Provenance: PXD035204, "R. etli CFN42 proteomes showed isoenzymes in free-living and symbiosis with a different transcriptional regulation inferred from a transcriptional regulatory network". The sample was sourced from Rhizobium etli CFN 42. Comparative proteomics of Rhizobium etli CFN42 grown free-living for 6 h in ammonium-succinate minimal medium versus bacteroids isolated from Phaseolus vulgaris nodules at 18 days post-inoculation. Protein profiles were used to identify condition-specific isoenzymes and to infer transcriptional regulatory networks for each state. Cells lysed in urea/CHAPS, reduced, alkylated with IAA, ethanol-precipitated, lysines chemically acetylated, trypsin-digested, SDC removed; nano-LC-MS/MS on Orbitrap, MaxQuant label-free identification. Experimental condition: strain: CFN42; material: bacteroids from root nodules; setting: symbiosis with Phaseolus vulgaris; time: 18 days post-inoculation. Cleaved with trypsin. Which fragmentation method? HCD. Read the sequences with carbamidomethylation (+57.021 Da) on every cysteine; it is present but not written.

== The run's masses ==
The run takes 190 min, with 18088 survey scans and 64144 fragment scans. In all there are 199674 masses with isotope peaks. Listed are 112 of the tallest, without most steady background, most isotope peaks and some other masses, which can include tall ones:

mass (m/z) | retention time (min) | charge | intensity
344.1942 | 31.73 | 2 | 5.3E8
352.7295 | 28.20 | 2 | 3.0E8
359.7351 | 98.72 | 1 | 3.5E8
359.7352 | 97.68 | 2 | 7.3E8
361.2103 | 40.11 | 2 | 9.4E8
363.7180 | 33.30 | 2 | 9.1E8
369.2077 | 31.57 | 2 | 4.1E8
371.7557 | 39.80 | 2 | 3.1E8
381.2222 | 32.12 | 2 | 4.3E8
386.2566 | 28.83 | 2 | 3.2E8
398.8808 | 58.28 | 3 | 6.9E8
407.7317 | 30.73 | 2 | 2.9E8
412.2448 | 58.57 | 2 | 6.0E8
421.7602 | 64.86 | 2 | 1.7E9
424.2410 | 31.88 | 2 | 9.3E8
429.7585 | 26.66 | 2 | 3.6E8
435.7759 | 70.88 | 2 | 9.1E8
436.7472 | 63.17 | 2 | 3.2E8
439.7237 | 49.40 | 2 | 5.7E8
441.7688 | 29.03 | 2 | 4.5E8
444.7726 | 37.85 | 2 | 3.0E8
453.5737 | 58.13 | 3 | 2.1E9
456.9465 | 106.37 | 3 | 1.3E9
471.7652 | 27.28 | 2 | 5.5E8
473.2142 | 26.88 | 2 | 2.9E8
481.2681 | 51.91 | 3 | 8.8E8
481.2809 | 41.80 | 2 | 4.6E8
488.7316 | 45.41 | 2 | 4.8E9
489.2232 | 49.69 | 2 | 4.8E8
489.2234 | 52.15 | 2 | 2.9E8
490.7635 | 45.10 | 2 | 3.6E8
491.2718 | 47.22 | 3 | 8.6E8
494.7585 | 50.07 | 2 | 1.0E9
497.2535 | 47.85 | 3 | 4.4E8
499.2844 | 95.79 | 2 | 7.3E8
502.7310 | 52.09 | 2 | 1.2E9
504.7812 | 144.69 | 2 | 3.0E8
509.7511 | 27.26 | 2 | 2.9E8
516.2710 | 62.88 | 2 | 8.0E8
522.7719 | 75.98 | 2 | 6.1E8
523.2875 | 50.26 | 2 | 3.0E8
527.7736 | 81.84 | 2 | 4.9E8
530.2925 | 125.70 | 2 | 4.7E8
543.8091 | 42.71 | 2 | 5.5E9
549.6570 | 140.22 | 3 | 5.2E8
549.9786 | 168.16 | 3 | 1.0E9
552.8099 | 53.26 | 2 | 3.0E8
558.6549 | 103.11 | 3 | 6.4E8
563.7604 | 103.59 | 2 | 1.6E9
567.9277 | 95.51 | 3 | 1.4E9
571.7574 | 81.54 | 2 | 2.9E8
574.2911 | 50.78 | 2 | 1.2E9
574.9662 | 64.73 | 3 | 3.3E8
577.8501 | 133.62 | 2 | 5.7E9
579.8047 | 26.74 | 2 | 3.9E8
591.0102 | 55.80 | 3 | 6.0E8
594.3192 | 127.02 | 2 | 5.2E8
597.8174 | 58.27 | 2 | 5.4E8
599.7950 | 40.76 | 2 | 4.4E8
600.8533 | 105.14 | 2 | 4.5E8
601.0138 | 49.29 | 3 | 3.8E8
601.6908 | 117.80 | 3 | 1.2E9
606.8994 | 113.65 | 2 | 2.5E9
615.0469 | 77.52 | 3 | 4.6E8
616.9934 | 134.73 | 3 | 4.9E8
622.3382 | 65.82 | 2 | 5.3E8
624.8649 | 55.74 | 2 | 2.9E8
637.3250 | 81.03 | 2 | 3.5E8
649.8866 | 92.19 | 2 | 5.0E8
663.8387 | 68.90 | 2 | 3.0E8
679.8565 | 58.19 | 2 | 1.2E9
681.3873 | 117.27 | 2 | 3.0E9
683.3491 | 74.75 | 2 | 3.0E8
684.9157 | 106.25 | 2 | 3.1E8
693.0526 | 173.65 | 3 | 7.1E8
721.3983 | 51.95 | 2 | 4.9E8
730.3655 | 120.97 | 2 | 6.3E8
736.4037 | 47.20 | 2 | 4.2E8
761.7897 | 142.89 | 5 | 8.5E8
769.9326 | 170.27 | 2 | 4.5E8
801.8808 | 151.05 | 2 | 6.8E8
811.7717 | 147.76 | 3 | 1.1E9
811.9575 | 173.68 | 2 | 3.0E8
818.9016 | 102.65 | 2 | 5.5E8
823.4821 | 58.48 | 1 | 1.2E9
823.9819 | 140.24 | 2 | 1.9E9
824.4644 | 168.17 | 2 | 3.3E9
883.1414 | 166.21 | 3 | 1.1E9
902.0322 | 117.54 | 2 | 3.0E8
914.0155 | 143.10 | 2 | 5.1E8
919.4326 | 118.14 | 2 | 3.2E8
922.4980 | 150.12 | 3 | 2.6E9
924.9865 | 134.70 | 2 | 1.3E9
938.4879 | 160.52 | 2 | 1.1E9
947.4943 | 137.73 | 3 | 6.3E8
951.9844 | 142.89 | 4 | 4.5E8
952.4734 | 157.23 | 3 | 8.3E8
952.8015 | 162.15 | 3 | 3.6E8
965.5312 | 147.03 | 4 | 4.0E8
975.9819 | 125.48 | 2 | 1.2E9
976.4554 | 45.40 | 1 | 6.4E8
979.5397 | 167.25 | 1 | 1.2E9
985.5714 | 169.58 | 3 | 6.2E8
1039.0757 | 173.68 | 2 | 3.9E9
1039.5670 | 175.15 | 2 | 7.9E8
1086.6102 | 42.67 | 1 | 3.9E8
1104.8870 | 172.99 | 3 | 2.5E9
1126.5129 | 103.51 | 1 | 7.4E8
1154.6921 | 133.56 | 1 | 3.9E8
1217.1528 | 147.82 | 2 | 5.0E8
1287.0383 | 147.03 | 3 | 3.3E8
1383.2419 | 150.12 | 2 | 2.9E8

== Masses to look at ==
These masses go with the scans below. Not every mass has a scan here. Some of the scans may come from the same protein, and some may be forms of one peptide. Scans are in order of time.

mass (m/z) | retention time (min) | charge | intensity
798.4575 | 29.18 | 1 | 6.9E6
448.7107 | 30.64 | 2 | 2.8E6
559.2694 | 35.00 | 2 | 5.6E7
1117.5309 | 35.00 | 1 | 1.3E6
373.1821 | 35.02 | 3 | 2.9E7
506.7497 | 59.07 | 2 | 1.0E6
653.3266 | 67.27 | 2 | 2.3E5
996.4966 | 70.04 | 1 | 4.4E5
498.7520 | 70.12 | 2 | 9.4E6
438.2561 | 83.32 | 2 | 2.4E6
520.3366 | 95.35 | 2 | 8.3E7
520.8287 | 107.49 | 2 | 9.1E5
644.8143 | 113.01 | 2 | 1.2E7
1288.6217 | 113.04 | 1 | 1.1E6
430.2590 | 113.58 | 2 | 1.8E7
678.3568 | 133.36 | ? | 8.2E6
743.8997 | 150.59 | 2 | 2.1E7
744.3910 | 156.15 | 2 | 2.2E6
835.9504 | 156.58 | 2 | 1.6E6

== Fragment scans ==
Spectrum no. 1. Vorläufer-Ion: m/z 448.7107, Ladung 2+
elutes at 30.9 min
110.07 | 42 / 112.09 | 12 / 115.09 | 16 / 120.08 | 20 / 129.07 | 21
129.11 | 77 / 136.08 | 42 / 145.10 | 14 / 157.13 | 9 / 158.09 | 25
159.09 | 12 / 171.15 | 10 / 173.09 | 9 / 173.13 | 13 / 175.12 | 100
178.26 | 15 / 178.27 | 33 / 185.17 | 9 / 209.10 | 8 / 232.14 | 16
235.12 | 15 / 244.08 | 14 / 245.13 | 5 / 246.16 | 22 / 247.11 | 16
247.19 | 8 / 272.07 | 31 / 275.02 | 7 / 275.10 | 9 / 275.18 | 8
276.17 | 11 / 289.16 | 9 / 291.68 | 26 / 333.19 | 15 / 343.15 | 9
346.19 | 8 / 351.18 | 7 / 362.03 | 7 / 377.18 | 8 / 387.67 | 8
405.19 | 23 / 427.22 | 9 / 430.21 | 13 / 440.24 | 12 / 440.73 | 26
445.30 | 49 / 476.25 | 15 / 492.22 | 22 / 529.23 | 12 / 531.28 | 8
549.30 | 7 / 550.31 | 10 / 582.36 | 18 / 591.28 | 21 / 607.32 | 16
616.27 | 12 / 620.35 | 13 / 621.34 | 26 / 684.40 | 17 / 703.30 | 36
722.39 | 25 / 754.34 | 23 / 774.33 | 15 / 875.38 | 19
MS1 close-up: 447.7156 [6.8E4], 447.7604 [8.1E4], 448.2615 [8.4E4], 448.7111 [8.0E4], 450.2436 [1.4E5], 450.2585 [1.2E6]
Peaks accounted for: 112.09 -> immonium R-NH3; 115.09 -> a2; 136.08 -> immonium Y; 158.09 -> y1-NH3; 175.12 -> y1; 276.17 -> y2; 476.25 -> y4; 591.28 -> y5; 754.34 -> y6
Proposed sequence: AAYDAETR [0.85]
From: KTSC domain-containing protein (RHE_CH01807, Q2K985)

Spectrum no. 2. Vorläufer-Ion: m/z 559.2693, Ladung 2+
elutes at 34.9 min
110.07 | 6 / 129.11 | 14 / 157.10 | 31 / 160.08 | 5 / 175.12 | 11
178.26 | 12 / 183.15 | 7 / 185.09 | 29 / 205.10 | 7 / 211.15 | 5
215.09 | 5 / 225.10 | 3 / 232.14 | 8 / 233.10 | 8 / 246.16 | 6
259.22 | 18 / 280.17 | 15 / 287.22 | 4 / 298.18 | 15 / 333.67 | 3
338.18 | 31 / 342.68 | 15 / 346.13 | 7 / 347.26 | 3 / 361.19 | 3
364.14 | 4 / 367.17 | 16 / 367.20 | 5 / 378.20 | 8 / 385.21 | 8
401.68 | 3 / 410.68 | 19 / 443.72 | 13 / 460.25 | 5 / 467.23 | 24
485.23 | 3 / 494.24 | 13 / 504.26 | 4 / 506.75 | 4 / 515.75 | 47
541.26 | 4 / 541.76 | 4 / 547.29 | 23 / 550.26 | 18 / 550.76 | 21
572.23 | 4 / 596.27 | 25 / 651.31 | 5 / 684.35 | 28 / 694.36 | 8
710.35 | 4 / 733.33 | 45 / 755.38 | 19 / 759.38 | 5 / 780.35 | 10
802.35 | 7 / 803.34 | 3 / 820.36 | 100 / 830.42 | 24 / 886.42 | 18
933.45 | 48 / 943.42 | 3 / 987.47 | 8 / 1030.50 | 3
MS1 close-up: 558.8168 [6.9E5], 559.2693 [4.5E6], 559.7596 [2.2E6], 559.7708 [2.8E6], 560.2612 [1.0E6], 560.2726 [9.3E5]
Peaks accounted for: 110.07 -> immonium H; 157.10 -> a2; 175.12 -> y1; 183.15 -> int(PL-CO); 185.09 -> b2; 211.15 -> int(PL); 225.10 -> int(SH); 280.17 -> b3-H2O; 298.18 -> b3; 338.18 -> y2; 367.17 -> y5++; 367.20 -> b4-H2O; 385.21 -> b4; 401.68 -> y6-H2O++; 410.68 -> y6++; 467.23 -> y3; 504.26 -> b5-H2O; 506.75 -> y8-H2O++; 515.75 -> y8++; 550.26 -> precursor-H2O++; 550.76 -> precursor-NH3++; 596.27 -> y4; 651.31 -> b6; 733.33 -> y5; 780.35 -> b7; 802.35 -> y6-H2O; 820.36 -> y6; 933.45 -> y7; 943.42 -> b8; 1030.50 -> y8
Proposed sequence: SPLSHEEYR [0.99]
From: Glucose-6-phosphate 1-dehydrogenase (zwf1, Q2KCB6)
Looks chimeric with: MTMAHSVEGR, 2+, precursor 559.76. Ions: 232.14 -> y2; 233.10 -> b2; 361.19 -> y3; 364.14 -> b3; 460.25 -> y4; 547.29 -> y5; 572.23 -> b5; 684.35 -> y6; 755.38 -> y7; 886.42 -> y8; 987.47 -> y9

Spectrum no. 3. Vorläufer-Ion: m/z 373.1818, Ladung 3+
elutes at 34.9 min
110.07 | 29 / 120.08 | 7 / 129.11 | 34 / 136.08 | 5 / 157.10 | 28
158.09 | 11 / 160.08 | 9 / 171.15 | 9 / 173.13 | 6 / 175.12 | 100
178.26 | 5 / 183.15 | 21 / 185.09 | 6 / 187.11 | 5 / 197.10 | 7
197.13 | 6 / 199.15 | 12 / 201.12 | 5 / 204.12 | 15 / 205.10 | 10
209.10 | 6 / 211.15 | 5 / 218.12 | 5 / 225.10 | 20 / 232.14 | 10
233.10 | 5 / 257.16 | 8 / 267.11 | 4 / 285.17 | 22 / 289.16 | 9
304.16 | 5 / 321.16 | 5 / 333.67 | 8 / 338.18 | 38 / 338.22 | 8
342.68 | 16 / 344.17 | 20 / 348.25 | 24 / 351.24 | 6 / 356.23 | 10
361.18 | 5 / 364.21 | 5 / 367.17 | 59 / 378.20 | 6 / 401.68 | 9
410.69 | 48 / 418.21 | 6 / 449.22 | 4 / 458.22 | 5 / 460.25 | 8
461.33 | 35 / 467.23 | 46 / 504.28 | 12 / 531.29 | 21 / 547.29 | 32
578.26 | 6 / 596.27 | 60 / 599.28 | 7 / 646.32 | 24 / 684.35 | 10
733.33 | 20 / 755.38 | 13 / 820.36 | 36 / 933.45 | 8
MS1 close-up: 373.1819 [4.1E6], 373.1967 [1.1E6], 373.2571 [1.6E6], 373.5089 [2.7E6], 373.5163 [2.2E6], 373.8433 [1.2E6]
The same neutral mass as scan 2, in a different charge state and at about the same time. The peaks in common include that scan's y2, y3, y4, y5, y5++, y6, y6++ and y7.
Peaks accounted for: 110.07 -> immonium H; 136.08 -> immonium Y; 157.10 -> a2; 158.09 -> y1-NH3; 173.13 -> int(LS-CO); 175.12 -> y1; 183.15 -> int(PL-CO); 185.09 -> b2; 197.10 -> int(SH-CO); 201.12 -> int(LS); 211.15 -> int(PL); 225.10 -> int(SH); 267.11 -> int(HE); 321.16 -> y2-NH3; 338.18 -> y2; 344.17 -> y8+++; 367.17 -> y5++; 401.68 -> y6-H2O++; 410.69 -> y6++; 449.22 -> y3-H2O; 458.22 -> y7-H2O++; 467.23 -> y3; 578.26 -> y4-H2O; 596.27 -> y4; 733.33 -> y5; 820.36 -> y6; 933.45 -> y7
Proposed sequence: SPLSHEEYR [0.99]
From: Glucose-6-phosphate 1-dehydrogenase (zwf1, Q2KCB6)
Looks chimeric with: MTMAHSVEGR, 3+, precursor 373.51. Ions: 232.14 -> y2; 233.10 -> b2; 361.18 -> y3; 460.25 -> y4; 547.29 -> y5; 684.35 -> y6; 755.38 -> y7

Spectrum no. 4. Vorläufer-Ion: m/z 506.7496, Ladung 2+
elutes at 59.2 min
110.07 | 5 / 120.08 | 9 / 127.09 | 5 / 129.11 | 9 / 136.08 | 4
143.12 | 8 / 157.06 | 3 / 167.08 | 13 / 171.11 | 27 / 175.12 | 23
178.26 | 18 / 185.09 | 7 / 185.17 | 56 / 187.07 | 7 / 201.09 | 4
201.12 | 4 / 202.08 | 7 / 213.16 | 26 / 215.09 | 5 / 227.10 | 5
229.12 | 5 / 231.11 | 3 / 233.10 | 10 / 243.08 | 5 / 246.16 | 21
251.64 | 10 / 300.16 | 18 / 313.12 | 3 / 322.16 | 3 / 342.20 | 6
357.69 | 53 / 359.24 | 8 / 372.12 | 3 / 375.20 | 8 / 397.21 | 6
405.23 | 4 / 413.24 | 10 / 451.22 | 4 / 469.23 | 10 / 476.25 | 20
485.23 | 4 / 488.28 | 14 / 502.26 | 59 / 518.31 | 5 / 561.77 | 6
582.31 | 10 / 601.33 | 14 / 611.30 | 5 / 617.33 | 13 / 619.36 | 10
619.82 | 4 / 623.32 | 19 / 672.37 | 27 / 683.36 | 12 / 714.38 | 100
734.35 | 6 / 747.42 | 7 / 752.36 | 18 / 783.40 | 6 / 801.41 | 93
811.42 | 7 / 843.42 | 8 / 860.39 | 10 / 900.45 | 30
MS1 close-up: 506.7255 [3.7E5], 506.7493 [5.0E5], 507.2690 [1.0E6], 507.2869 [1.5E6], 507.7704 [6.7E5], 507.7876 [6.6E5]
Peaks accounted for: 120.08 -> immonium F; 175.12 -> y1; 202.08 -> b2; 313.12 -> b3-NH3; 322.16 -> y2; 397.21 -> y6-H2O++; 405.23 -> y3-CH4SO; 469.23 -> y3; 518.31 -> y4-CH4SO; 582.31 -> y4; 619.36 -> y5-CH4SO; 683.36 -> y5; 747.42 -> y6-CH4SO; 811.42 -> y6
Proposed sequence: SNQTLFM[+15.9949]R [0.90]
From: Glucose-6-phosphate 1-dehydrogenase (zwf1, Q2KCB6)
Looks chimeric with: LGEPEEIAR, 2+, precursor 507.27. Ions: 171.11 -> b2; 246.16 -> y2; 300.16 -> b3; 359.24 -> y3; 488.28 -> y4; 617.33 -> y5; 714.38 -> y6; 843.42 -> y7; 900.45 -> y8

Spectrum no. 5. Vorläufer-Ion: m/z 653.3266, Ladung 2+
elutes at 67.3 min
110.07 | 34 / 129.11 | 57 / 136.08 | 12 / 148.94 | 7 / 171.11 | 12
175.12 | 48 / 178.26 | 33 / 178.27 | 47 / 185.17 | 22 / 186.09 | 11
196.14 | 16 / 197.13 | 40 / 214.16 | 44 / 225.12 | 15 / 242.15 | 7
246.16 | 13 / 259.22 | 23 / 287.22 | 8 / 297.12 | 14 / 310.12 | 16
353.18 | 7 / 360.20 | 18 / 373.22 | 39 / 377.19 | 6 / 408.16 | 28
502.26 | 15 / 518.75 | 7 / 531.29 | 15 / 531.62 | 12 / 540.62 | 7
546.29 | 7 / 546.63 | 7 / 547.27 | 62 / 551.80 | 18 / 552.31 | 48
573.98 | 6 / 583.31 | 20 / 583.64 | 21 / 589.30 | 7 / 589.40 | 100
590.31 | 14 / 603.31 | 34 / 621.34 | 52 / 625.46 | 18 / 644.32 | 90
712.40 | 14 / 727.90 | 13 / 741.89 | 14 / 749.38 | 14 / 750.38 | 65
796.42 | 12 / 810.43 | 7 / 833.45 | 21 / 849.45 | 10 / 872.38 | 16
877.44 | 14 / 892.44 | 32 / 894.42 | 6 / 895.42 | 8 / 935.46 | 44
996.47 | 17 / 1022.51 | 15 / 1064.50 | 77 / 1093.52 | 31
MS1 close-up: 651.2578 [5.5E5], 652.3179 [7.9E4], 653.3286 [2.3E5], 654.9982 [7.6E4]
Peaks accounted for: 175.12 -> y1; 214.16 -> a2; 225.12 -> b2-NH3; 242.15 -> b2; 353.18 -> b3-H2O; 373.22 -> y3; 502.26 -> y4; 589.30 -> y10++; 603.31 -> y5; 644.32 -> precursor-H2O++; 750.38 -> y6; 935.46 -> y8; 1064.50 -> y9
Proposed sequence: QIEGQFTEPTR [0.99]
From: Glucose-6-phosphate 1-dehydrogenase (zwf1, Q2KCB6)

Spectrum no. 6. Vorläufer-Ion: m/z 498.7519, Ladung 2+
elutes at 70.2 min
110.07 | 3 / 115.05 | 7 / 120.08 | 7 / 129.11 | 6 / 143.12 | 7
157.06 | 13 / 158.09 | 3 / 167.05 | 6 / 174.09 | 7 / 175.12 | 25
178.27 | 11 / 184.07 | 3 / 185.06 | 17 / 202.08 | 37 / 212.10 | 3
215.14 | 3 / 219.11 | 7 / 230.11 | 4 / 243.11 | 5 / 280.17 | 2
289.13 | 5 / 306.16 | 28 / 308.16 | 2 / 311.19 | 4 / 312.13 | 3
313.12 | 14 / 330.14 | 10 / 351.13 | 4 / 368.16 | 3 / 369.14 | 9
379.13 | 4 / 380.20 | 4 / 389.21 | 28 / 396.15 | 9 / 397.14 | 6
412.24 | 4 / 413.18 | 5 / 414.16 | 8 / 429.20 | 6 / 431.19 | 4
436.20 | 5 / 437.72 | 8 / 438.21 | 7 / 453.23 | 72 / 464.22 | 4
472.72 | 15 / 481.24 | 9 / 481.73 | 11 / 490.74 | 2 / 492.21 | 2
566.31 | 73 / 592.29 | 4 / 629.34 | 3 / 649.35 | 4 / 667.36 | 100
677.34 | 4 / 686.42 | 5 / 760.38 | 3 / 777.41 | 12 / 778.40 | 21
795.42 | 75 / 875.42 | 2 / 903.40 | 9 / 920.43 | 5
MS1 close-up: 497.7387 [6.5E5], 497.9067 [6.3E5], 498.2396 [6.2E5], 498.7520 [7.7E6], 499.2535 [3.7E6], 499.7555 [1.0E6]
Relative to scan 4, this peptide measures about 16.00 Da lighter. Recurring here: that scan's b2 and y1. Shifted by that mass: scan 4's y2 to 306.16, y3 to 453.23, y4 to 566.31, y5 to 667.36, y6 to 795.42.
Peaks accounted for: 120.08 -> immonium F; 158.09 -> y1-NH3; 174.09 -> a2; 175.12 -> y1; 184.07 -> b2-H2O; 185.06 -> b2-NH3; 202.08 -> b2; 212.10 -> int(QT-H2O); 215.14 -> int(TL); 230.11 -> int(QT); 243.11 -> int(NQ); 289.13 -> y2-NH3; 306.16 -> y2; 312.13 -> b3-H2O; 313.12 -> b3-NH3; 330.14 -> b3; 389.21 -> y6-H2O++; 413.18 -> b4-H2O; 414.16 -> b4-NH3; 431.19 -> b4; 436.20 -> y3-NH3; 453.23 -> y3; 566.31 -> y4; 649.35 -> y5-H2O; 667.36 -> y5; 777.41 -> y6-H2O; 778.40 -> y6-NH3; 795.42 -> y6
Proposed sequence: SNQTLFMR [0.99]
From: Glucose-6-phosphate 1-dehydrogenase (zwf1, Q2KCB6)

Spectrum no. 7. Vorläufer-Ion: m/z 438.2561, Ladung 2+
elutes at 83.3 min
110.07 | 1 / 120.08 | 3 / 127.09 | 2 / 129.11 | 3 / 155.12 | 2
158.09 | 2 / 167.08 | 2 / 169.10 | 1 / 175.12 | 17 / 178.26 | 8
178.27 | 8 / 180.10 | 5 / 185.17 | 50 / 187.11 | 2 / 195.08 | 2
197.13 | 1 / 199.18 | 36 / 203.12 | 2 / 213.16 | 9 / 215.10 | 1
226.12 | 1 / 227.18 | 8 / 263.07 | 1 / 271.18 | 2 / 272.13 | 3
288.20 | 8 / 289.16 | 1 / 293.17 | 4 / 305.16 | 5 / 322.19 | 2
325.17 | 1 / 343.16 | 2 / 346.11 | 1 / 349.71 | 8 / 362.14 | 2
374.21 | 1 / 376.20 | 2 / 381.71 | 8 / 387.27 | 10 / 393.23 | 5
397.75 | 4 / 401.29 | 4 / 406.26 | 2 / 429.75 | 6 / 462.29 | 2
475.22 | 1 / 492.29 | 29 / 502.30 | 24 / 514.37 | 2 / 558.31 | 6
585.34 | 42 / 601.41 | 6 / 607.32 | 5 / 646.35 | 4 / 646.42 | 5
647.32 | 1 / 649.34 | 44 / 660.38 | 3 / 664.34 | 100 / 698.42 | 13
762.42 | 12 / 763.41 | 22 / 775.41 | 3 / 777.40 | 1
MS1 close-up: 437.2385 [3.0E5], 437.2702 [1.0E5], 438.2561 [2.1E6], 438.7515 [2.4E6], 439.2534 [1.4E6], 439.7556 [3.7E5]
Peaks accounted for: 158.09 -> y1-NH3; 175.12 -> y1; 199.18 -> a2; 227.18 -> b2; 271.18 -> y2-NH3; 288.20 -> y2; 293.17 -> y5-CH4SO++; 325.17 -> y5++; 349.71 -> y6-CH4SO++; 362.14 -> int(M[+15.9949]DV); 374.21 -> b3; 381.71 -> y6++; 387.27 -> y3; 406.26 -> precursor-CH4SO++; 475.22 -> int(LM[+15.9949]DV); 502.30 -> y4; 585.34 -> y5-CH4SO; 649.34 -> y5; 698.42 -> y6-CH4SO; 762.42 -> y6
Proposed sequence: LLM[+15.9949]DVIR [0.99]
From: Glucose-6-phosphate 1-dehydrogenase (zwf1, Q2KCB6)

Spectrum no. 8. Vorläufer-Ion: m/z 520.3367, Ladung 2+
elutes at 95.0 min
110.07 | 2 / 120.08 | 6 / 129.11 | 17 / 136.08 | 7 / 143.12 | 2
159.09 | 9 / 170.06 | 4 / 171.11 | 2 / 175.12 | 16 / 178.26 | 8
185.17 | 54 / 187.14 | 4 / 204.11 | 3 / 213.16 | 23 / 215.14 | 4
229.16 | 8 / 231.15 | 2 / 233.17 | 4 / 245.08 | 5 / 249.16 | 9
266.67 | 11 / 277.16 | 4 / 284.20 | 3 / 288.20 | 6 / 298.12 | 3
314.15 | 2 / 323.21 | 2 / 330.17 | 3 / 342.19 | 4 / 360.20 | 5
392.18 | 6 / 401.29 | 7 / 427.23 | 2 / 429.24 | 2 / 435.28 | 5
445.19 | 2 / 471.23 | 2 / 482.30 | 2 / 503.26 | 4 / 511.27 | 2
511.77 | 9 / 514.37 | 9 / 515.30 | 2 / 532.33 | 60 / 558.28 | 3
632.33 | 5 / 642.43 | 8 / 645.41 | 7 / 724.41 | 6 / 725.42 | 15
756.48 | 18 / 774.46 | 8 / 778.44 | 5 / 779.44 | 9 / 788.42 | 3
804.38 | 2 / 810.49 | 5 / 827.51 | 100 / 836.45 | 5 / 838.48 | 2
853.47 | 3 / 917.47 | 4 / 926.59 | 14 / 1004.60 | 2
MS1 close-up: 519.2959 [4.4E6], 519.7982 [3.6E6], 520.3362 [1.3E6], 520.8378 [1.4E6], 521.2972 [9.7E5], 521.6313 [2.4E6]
Peaks accounted for: 143.12 -> int(VA-CO); 171.11 -> int(VA); 175.12 -> y1; 185.17 -> a2; 213.16 -> b2; 284.20 -> b3; 288.20 -> y2; 314.15 -> int(ANQ); 401.29 -> y3; 427.23 -> int(ANQL); 514.37 -> y4; 642.43 -> y5; 756.48 -> y6; 810.49 -> y7-NH3; 827.51 -> y7; 926.59 -> y8
Proposed sequence: IVANQLIIR [0.99]
From: Glucose-6-phosphate 1-dehydrogenase (zwf1, Q2KCB6)

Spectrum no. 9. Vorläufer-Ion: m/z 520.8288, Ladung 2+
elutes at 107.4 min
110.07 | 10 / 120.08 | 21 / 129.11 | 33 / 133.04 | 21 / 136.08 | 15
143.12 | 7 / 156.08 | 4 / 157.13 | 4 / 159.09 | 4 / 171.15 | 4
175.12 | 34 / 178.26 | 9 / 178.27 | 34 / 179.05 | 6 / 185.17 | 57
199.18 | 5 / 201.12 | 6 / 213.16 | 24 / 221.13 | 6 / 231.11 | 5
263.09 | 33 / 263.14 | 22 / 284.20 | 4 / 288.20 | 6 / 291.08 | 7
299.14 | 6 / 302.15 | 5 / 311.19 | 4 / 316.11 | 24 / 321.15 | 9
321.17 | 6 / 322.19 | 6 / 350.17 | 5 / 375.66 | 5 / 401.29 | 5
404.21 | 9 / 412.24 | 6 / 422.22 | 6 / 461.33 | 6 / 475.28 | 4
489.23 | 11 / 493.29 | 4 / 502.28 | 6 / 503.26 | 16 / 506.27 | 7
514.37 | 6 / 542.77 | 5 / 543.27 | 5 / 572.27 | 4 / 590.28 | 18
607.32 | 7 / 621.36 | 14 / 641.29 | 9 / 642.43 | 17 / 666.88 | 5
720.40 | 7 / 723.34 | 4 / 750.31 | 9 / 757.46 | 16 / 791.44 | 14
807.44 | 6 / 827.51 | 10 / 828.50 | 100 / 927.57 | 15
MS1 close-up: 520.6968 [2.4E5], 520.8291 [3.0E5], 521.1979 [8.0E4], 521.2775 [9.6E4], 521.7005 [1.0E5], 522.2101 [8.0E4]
Relative to scan 8, the neutral mass is about 0.98 Da heavier. Recurring here: that scan's b2, b3, y1, y2, y3, y4 and y5. Moved by the same mass: scan 8's y6 to 757.46, y7 to 828.50, y8 to 927.57.
Peaks accounted for: 175.12 -> y1; 185.17 -> a2; 213.16 -> b2; 284.20 -> b3; 288.20 -> y2; 401.29 -> y3; 514.37 -> y4; 642.43 -> y5; 757.46 -> y6; 828.50 -> y7; 927.57 -> y8
Proposed sequence: IVAN[+0.9840]QLIIR [0.98]
From: Glucose-6-phosphate 1-dehydrogenase (zwf1, Q2KCB6)

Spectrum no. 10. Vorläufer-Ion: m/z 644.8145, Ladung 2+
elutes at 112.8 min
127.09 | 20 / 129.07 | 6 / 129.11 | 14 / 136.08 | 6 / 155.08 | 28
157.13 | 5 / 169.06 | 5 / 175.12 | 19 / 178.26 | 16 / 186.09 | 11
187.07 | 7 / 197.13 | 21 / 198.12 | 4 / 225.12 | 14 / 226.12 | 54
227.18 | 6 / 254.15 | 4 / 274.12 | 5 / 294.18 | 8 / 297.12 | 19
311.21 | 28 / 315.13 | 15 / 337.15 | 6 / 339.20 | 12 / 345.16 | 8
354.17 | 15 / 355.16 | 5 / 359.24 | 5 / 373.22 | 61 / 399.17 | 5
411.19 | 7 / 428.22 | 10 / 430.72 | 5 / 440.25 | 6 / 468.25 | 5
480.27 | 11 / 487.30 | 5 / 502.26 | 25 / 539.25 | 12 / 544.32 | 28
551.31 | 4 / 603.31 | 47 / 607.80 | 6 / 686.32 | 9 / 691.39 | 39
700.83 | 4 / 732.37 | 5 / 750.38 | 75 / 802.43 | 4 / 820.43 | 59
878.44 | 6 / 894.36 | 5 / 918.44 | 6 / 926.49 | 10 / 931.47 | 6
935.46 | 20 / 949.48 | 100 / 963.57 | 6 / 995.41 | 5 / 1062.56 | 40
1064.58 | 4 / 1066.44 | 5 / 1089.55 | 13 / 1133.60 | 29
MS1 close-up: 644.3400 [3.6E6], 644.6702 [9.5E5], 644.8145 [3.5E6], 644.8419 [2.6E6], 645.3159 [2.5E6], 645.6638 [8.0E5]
Compared with scan 5, this peptide measures about 17.02 Da lighter. Recurring here: scan 5's y1, y3, y4, y5, y6 and y8. Shifted by that mass: that scan's b2 to 225.12.
Peaks accounted for: 175.12 -> y1; 197.13 -> a2; 225.12 -> b2; 297.12 -> int(EGQ-H2O); 315.13 -> int(EGQ); 354.17 -> b3; 373.22 -> y3; 411.19 -> b4; 428.22 -> int(IEGQ); 430.72 -> y7-H2O++; 502.26 -> y4; 539.25 -> b5; 603.31 -> y5; 686.32 -> b6; 732.37 -> y6-H2O; 750.38 -> y6; 878.44 -> y7; 918.44 -> y8-NH3; 935.46 -> y8
Proposed sequence: [-17.0265]-QIEGQFTEPTR [0.99]
From: Glucose-6-phosphate 1-dehydrogenase (zwf1, Q2KCB6)
Looks chimeric with: GPALEEFGQAIR, 2+, precursor 644.34. Ions: 155.08 -> b2; 226.12 -> b3; 339.20 -> b4; 359.24 -> y3; 468.25 -> b5; 487.30 -> y4; 544.32 -> y5; 691.39 -> y6; 820.43 -> y7; 949.48 -> y8; 1062.56 -> y9; 1133.60 -> y10

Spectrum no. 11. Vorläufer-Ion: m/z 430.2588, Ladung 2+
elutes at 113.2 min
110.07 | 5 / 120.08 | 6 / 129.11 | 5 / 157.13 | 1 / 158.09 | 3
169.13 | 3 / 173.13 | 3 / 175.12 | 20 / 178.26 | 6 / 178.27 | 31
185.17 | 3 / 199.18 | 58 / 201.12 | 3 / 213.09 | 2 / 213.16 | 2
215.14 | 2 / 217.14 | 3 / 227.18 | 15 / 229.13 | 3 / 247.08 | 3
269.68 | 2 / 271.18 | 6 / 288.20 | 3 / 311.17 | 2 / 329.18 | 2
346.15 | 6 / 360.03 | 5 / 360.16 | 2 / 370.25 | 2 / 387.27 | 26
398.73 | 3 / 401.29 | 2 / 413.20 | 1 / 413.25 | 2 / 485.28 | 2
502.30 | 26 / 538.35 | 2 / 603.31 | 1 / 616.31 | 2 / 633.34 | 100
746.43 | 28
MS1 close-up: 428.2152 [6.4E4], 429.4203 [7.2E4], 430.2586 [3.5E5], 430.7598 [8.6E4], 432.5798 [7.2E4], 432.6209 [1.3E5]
Relative to scan 7, the neutral mass is about 15.99 Da lighter. Shared peaks include that scan's b2, y1, y2, y3 and y4. Shifted by that mass: scan 7's y5 to 633.34, y6 to 746.43.
Peaks accounted for: 158.09 -> y1-NH3; 175.12 -> y1; 185.17 -> int(VI-CO); 199.18 -> a2; 213.16 -> int(VI); 227.18 -> b2; 247.08 -> int(MD); 271.18 -> y2-NH3; 288.20 -> y2; 346.15 -> int(MDV); 360.16 -> int(LMD); 370.25 -> y3-NH3; 387.27 -> y3; 485.28 -> y4-NH3; 502.30 -> y4; 616.31 -> y5-NH3; 633.34 -> y5; 746.43 -> y6
Proposed sequence: LLMDVIR [0.99]
From: Glucose-6-phosphate 1-dehydrogenase (zwf1, Q2KCB6)

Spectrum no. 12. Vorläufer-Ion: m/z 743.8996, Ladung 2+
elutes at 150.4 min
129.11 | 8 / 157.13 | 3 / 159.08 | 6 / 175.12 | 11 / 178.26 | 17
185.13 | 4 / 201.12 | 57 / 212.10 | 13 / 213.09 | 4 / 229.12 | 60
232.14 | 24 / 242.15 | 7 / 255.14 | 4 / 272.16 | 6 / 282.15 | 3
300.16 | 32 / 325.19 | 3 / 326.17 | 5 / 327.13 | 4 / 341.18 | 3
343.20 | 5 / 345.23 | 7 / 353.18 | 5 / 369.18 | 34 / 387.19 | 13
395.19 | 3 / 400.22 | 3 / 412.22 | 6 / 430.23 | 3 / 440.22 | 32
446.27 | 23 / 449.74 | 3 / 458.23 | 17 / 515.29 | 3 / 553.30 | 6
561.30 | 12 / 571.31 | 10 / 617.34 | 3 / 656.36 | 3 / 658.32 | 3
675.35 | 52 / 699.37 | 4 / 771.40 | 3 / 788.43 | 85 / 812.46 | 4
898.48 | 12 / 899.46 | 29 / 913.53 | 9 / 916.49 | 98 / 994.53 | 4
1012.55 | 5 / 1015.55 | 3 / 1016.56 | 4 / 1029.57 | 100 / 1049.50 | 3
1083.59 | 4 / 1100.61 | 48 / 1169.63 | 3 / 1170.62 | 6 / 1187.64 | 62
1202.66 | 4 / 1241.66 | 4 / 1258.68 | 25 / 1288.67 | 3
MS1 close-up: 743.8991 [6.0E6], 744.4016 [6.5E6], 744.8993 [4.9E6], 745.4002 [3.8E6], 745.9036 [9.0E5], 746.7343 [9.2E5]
Peaks accounted for: 157.13 -> int(LA-CO); 159.08 -> int(AS); 175.12 -> y1; 185.13 -> int(LA); 201.12 -> a2; 229.12 -> b2; 232.14 -> y2; 242.15 -> int(LQ); 272.16 -> a3; 282.15 -> b3-H2O; 300.16 -> b3; 343.20 -> int(LASA); 345.23 -> y3; 369.18 -> b4-H2O; 387.19 -> b4; 400.22 -> int(SALQ); 430.23 -> a5; 440.22 -> b5-H2O; 446.27 -> y4; 449.74 -> y8-H2O++; 458.23 -> b5; 515.29 -> y9++; 553.30 -> b6-H2O; 561.30 -> y5; 571.31 -> b6; 658.32 -> y6-NH3; 675.35 -> y6; 699.37 -> b7; 771.40 -> y7-NH3; 788.43 -> y7; 812.46 -> b8; 898.48 -> y8-H2O; 899.46 -> y8-NH3; 916.49 -> y8; 1012.55 -> y9-NH3; 1029.57 -> y9; 1083.59 -> y10-NH3; 1100.61 -> y10; 1169.63 -> y11-H2O; 1170.62 -> y11-NH3; 1187.64 -> y11; 1241.66 -> y12-NH3; 1258.68 -> y12
Proposed sequence: DLASALQLNDTIGR [0.99]
From: Glucose-6-phosphate 1-dehydrogenase (zwf1, Q2KCB6)

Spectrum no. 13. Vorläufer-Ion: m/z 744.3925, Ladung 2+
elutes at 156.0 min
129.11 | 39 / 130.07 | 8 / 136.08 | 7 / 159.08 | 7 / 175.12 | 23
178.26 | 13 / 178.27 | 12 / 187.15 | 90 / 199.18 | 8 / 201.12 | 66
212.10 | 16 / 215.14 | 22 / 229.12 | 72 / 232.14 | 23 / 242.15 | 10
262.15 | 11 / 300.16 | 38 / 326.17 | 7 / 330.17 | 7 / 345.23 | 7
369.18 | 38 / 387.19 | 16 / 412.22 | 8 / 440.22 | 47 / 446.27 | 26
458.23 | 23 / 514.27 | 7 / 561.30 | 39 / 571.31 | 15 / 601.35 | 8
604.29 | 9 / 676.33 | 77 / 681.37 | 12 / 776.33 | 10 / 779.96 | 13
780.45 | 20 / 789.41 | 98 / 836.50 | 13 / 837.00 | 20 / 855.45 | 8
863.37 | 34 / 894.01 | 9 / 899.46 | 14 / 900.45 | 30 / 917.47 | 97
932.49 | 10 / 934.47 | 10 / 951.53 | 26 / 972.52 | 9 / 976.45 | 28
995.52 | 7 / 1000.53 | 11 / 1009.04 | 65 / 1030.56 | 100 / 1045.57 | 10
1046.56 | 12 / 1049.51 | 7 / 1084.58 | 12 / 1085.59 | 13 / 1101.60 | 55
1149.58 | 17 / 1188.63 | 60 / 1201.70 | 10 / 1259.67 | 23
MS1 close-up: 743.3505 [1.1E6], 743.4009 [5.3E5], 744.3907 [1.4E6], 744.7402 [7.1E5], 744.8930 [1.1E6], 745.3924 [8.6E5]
Relative to scan 12, this peptide measures about 0.99 Da heavier. Shared peaks include scan 12's b4, b5, b6, y1, y2, y3, y4 and y5. Moved by the same mass: that scan's y6 to 676.33, y7 to 789.41, y8 to 917.47, y9 to 1030.56, y10 to 1101.60.
Peaks accounted for: 159.08 -> int(AS); 175.12 -> y1; 187.15 -> int(TI-CO); 201.12 -> a2; 215.14 -> int(TI); 229.12 -> b2; 232.14 -> y2; 242.15 -> int(LQ); 300.16 -> b3; 330.17 -> int(DTI); 345.23 -> y3; 369.18 -> b4-H2O; 387.19 -> b4; 440.22 -> b5-H2O; 446.27 -> y4; 458.23 -> b5; 561.30 -> y5; 571.31 -> b6; 676.33 -> y6; 789.41 -> y7; 899.46 -> y8-H2O; 900.45 -> y8-NH3; 917.47 -> y8; 1030.56 -> y9; 1101.60 -> y10; 1188.63 -> y11; 1259.67 -> y12
Proposed sequence: DLASALQLN[+0.9840]DTIGR [0.99]
From: Glucose-6-phosphate 1-dehydrogenase (zwf1, Q2KCB6)

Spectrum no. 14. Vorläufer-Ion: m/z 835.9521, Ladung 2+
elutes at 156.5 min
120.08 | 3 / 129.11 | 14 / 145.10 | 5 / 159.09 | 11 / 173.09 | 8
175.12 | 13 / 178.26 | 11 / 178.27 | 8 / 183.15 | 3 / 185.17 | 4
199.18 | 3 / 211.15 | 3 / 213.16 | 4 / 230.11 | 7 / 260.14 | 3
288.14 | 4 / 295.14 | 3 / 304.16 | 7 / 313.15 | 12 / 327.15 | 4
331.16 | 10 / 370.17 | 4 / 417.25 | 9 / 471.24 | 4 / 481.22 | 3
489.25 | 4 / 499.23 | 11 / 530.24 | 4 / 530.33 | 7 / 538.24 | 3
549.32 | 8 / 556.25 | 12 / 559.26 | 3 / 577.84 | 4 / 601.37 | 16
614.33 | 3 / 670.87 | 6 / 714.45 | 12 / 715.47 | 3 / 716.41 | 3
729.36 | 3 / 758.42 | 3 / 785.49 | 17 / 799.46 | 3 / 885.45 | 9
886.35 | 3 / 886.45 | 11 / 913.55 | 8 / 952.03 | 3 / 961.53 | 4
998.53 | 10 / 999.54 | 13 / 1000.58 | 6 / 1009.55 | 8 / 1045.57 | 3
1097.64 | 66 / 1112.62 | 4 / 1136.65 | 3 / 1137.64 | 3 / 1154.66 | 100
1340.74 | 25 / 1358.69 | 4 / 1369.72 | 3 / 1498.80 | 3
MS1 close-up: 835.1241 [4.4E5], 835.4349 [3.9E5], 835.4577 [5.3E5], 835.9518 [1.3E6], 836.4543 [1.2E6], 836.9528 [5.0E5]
Peaks accounted for: 145.10 -> a2; 159.09 -> immonium W; 173.09 -> b2; 175.12 -> y1; 230.11 -> b3; 260.14 -> int(TW-CO); 288.14 -> int(TW); 304.16 -> y2; 313.15 -> b4-H2O; 331.16 -> b4; 370.17 -> int(GPSQ); 417.25 -> y3; 499.23 -> b5-H2O; 530.33 -> y4; 549.32 -> y10++; 556.25 -> b6-H2O; 577.84 -> y11++; 601.37 -> y5; 670.87 -> y12++; 714.45 -> y6; 785.49 -> y7; 913.55 -> y8; 1000.58 -> y9; 1097.64 -> y10; 1136.65 -> y11-H2O; 1137.64 -> y11-NH3; 1154.66 -> y11; 1340.74 -> y12; 1498.80 -> y14
Proposed sequence: TAGTWGPSQAIALIER [0.99]
From: Glucose-6-phosphate 1-dehydrogenase (zwf1, Q2KCB6)

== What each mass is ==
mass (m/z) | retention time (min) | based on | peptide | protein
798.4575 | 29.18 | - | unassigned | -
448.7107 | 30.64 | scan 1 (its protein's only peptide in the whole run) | AAYDAETR | KTSC domain-containing protein (Q2K985) (rests on one peptide)
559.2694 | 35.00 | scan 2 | SPLSHEEYR | zwf1
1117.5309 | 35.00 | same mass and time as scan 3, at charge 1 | SPLSHEEYR | zwf1
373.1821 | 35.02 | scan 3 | SPLSHEEYR | zwf1
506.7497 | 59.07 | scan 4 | SNQTLFM[+15.9949]R | zwf1
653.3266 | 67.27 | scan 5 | QIEGQFTEPTR | zwf1
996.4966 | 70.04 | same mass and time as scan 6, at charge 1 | SNQTLFMR | zwf1
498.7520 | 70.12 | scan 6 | SNQTLFMR | zwf1
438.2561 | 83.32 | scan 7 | LLM[+15.9949]DVIR | zwf1
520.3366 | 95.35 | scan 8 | IVANQLIIR | zwf1
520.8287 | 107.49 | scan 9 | IVAN[+0.9840]QLIIR | zwf1
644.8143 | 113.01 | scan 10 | [-17.0265]-QIEGQFTEPTR | zwf1
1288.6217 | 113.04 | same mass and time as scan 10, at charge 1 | [-17.0265]-QIEGQFTEPTR | zwf1
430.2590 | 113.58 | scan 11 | LLMDVIR | zwf1
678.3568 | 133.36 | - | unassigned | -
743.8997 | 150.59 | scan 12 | DLASALQLNDTIGR | zwf1
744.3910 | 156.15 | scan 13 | DLASALQLN[+0.9840]DTIGR | zwf1
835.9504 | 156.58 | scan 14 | TAGTWGPSQAIALIER | zwf1

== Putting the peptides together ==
- Scans 2, 3, 4, 5, 6, 7, 8, 9, 10, 11, 12, 13 and 14: 7 peptides of Glucose-6-phosphate 1-dehydrogenase (zwf1, Q2KCB6). These scans cover residues 35-45, 52-60, 155-168, 369-377, 424-438 and 467-482 of its 491 residues.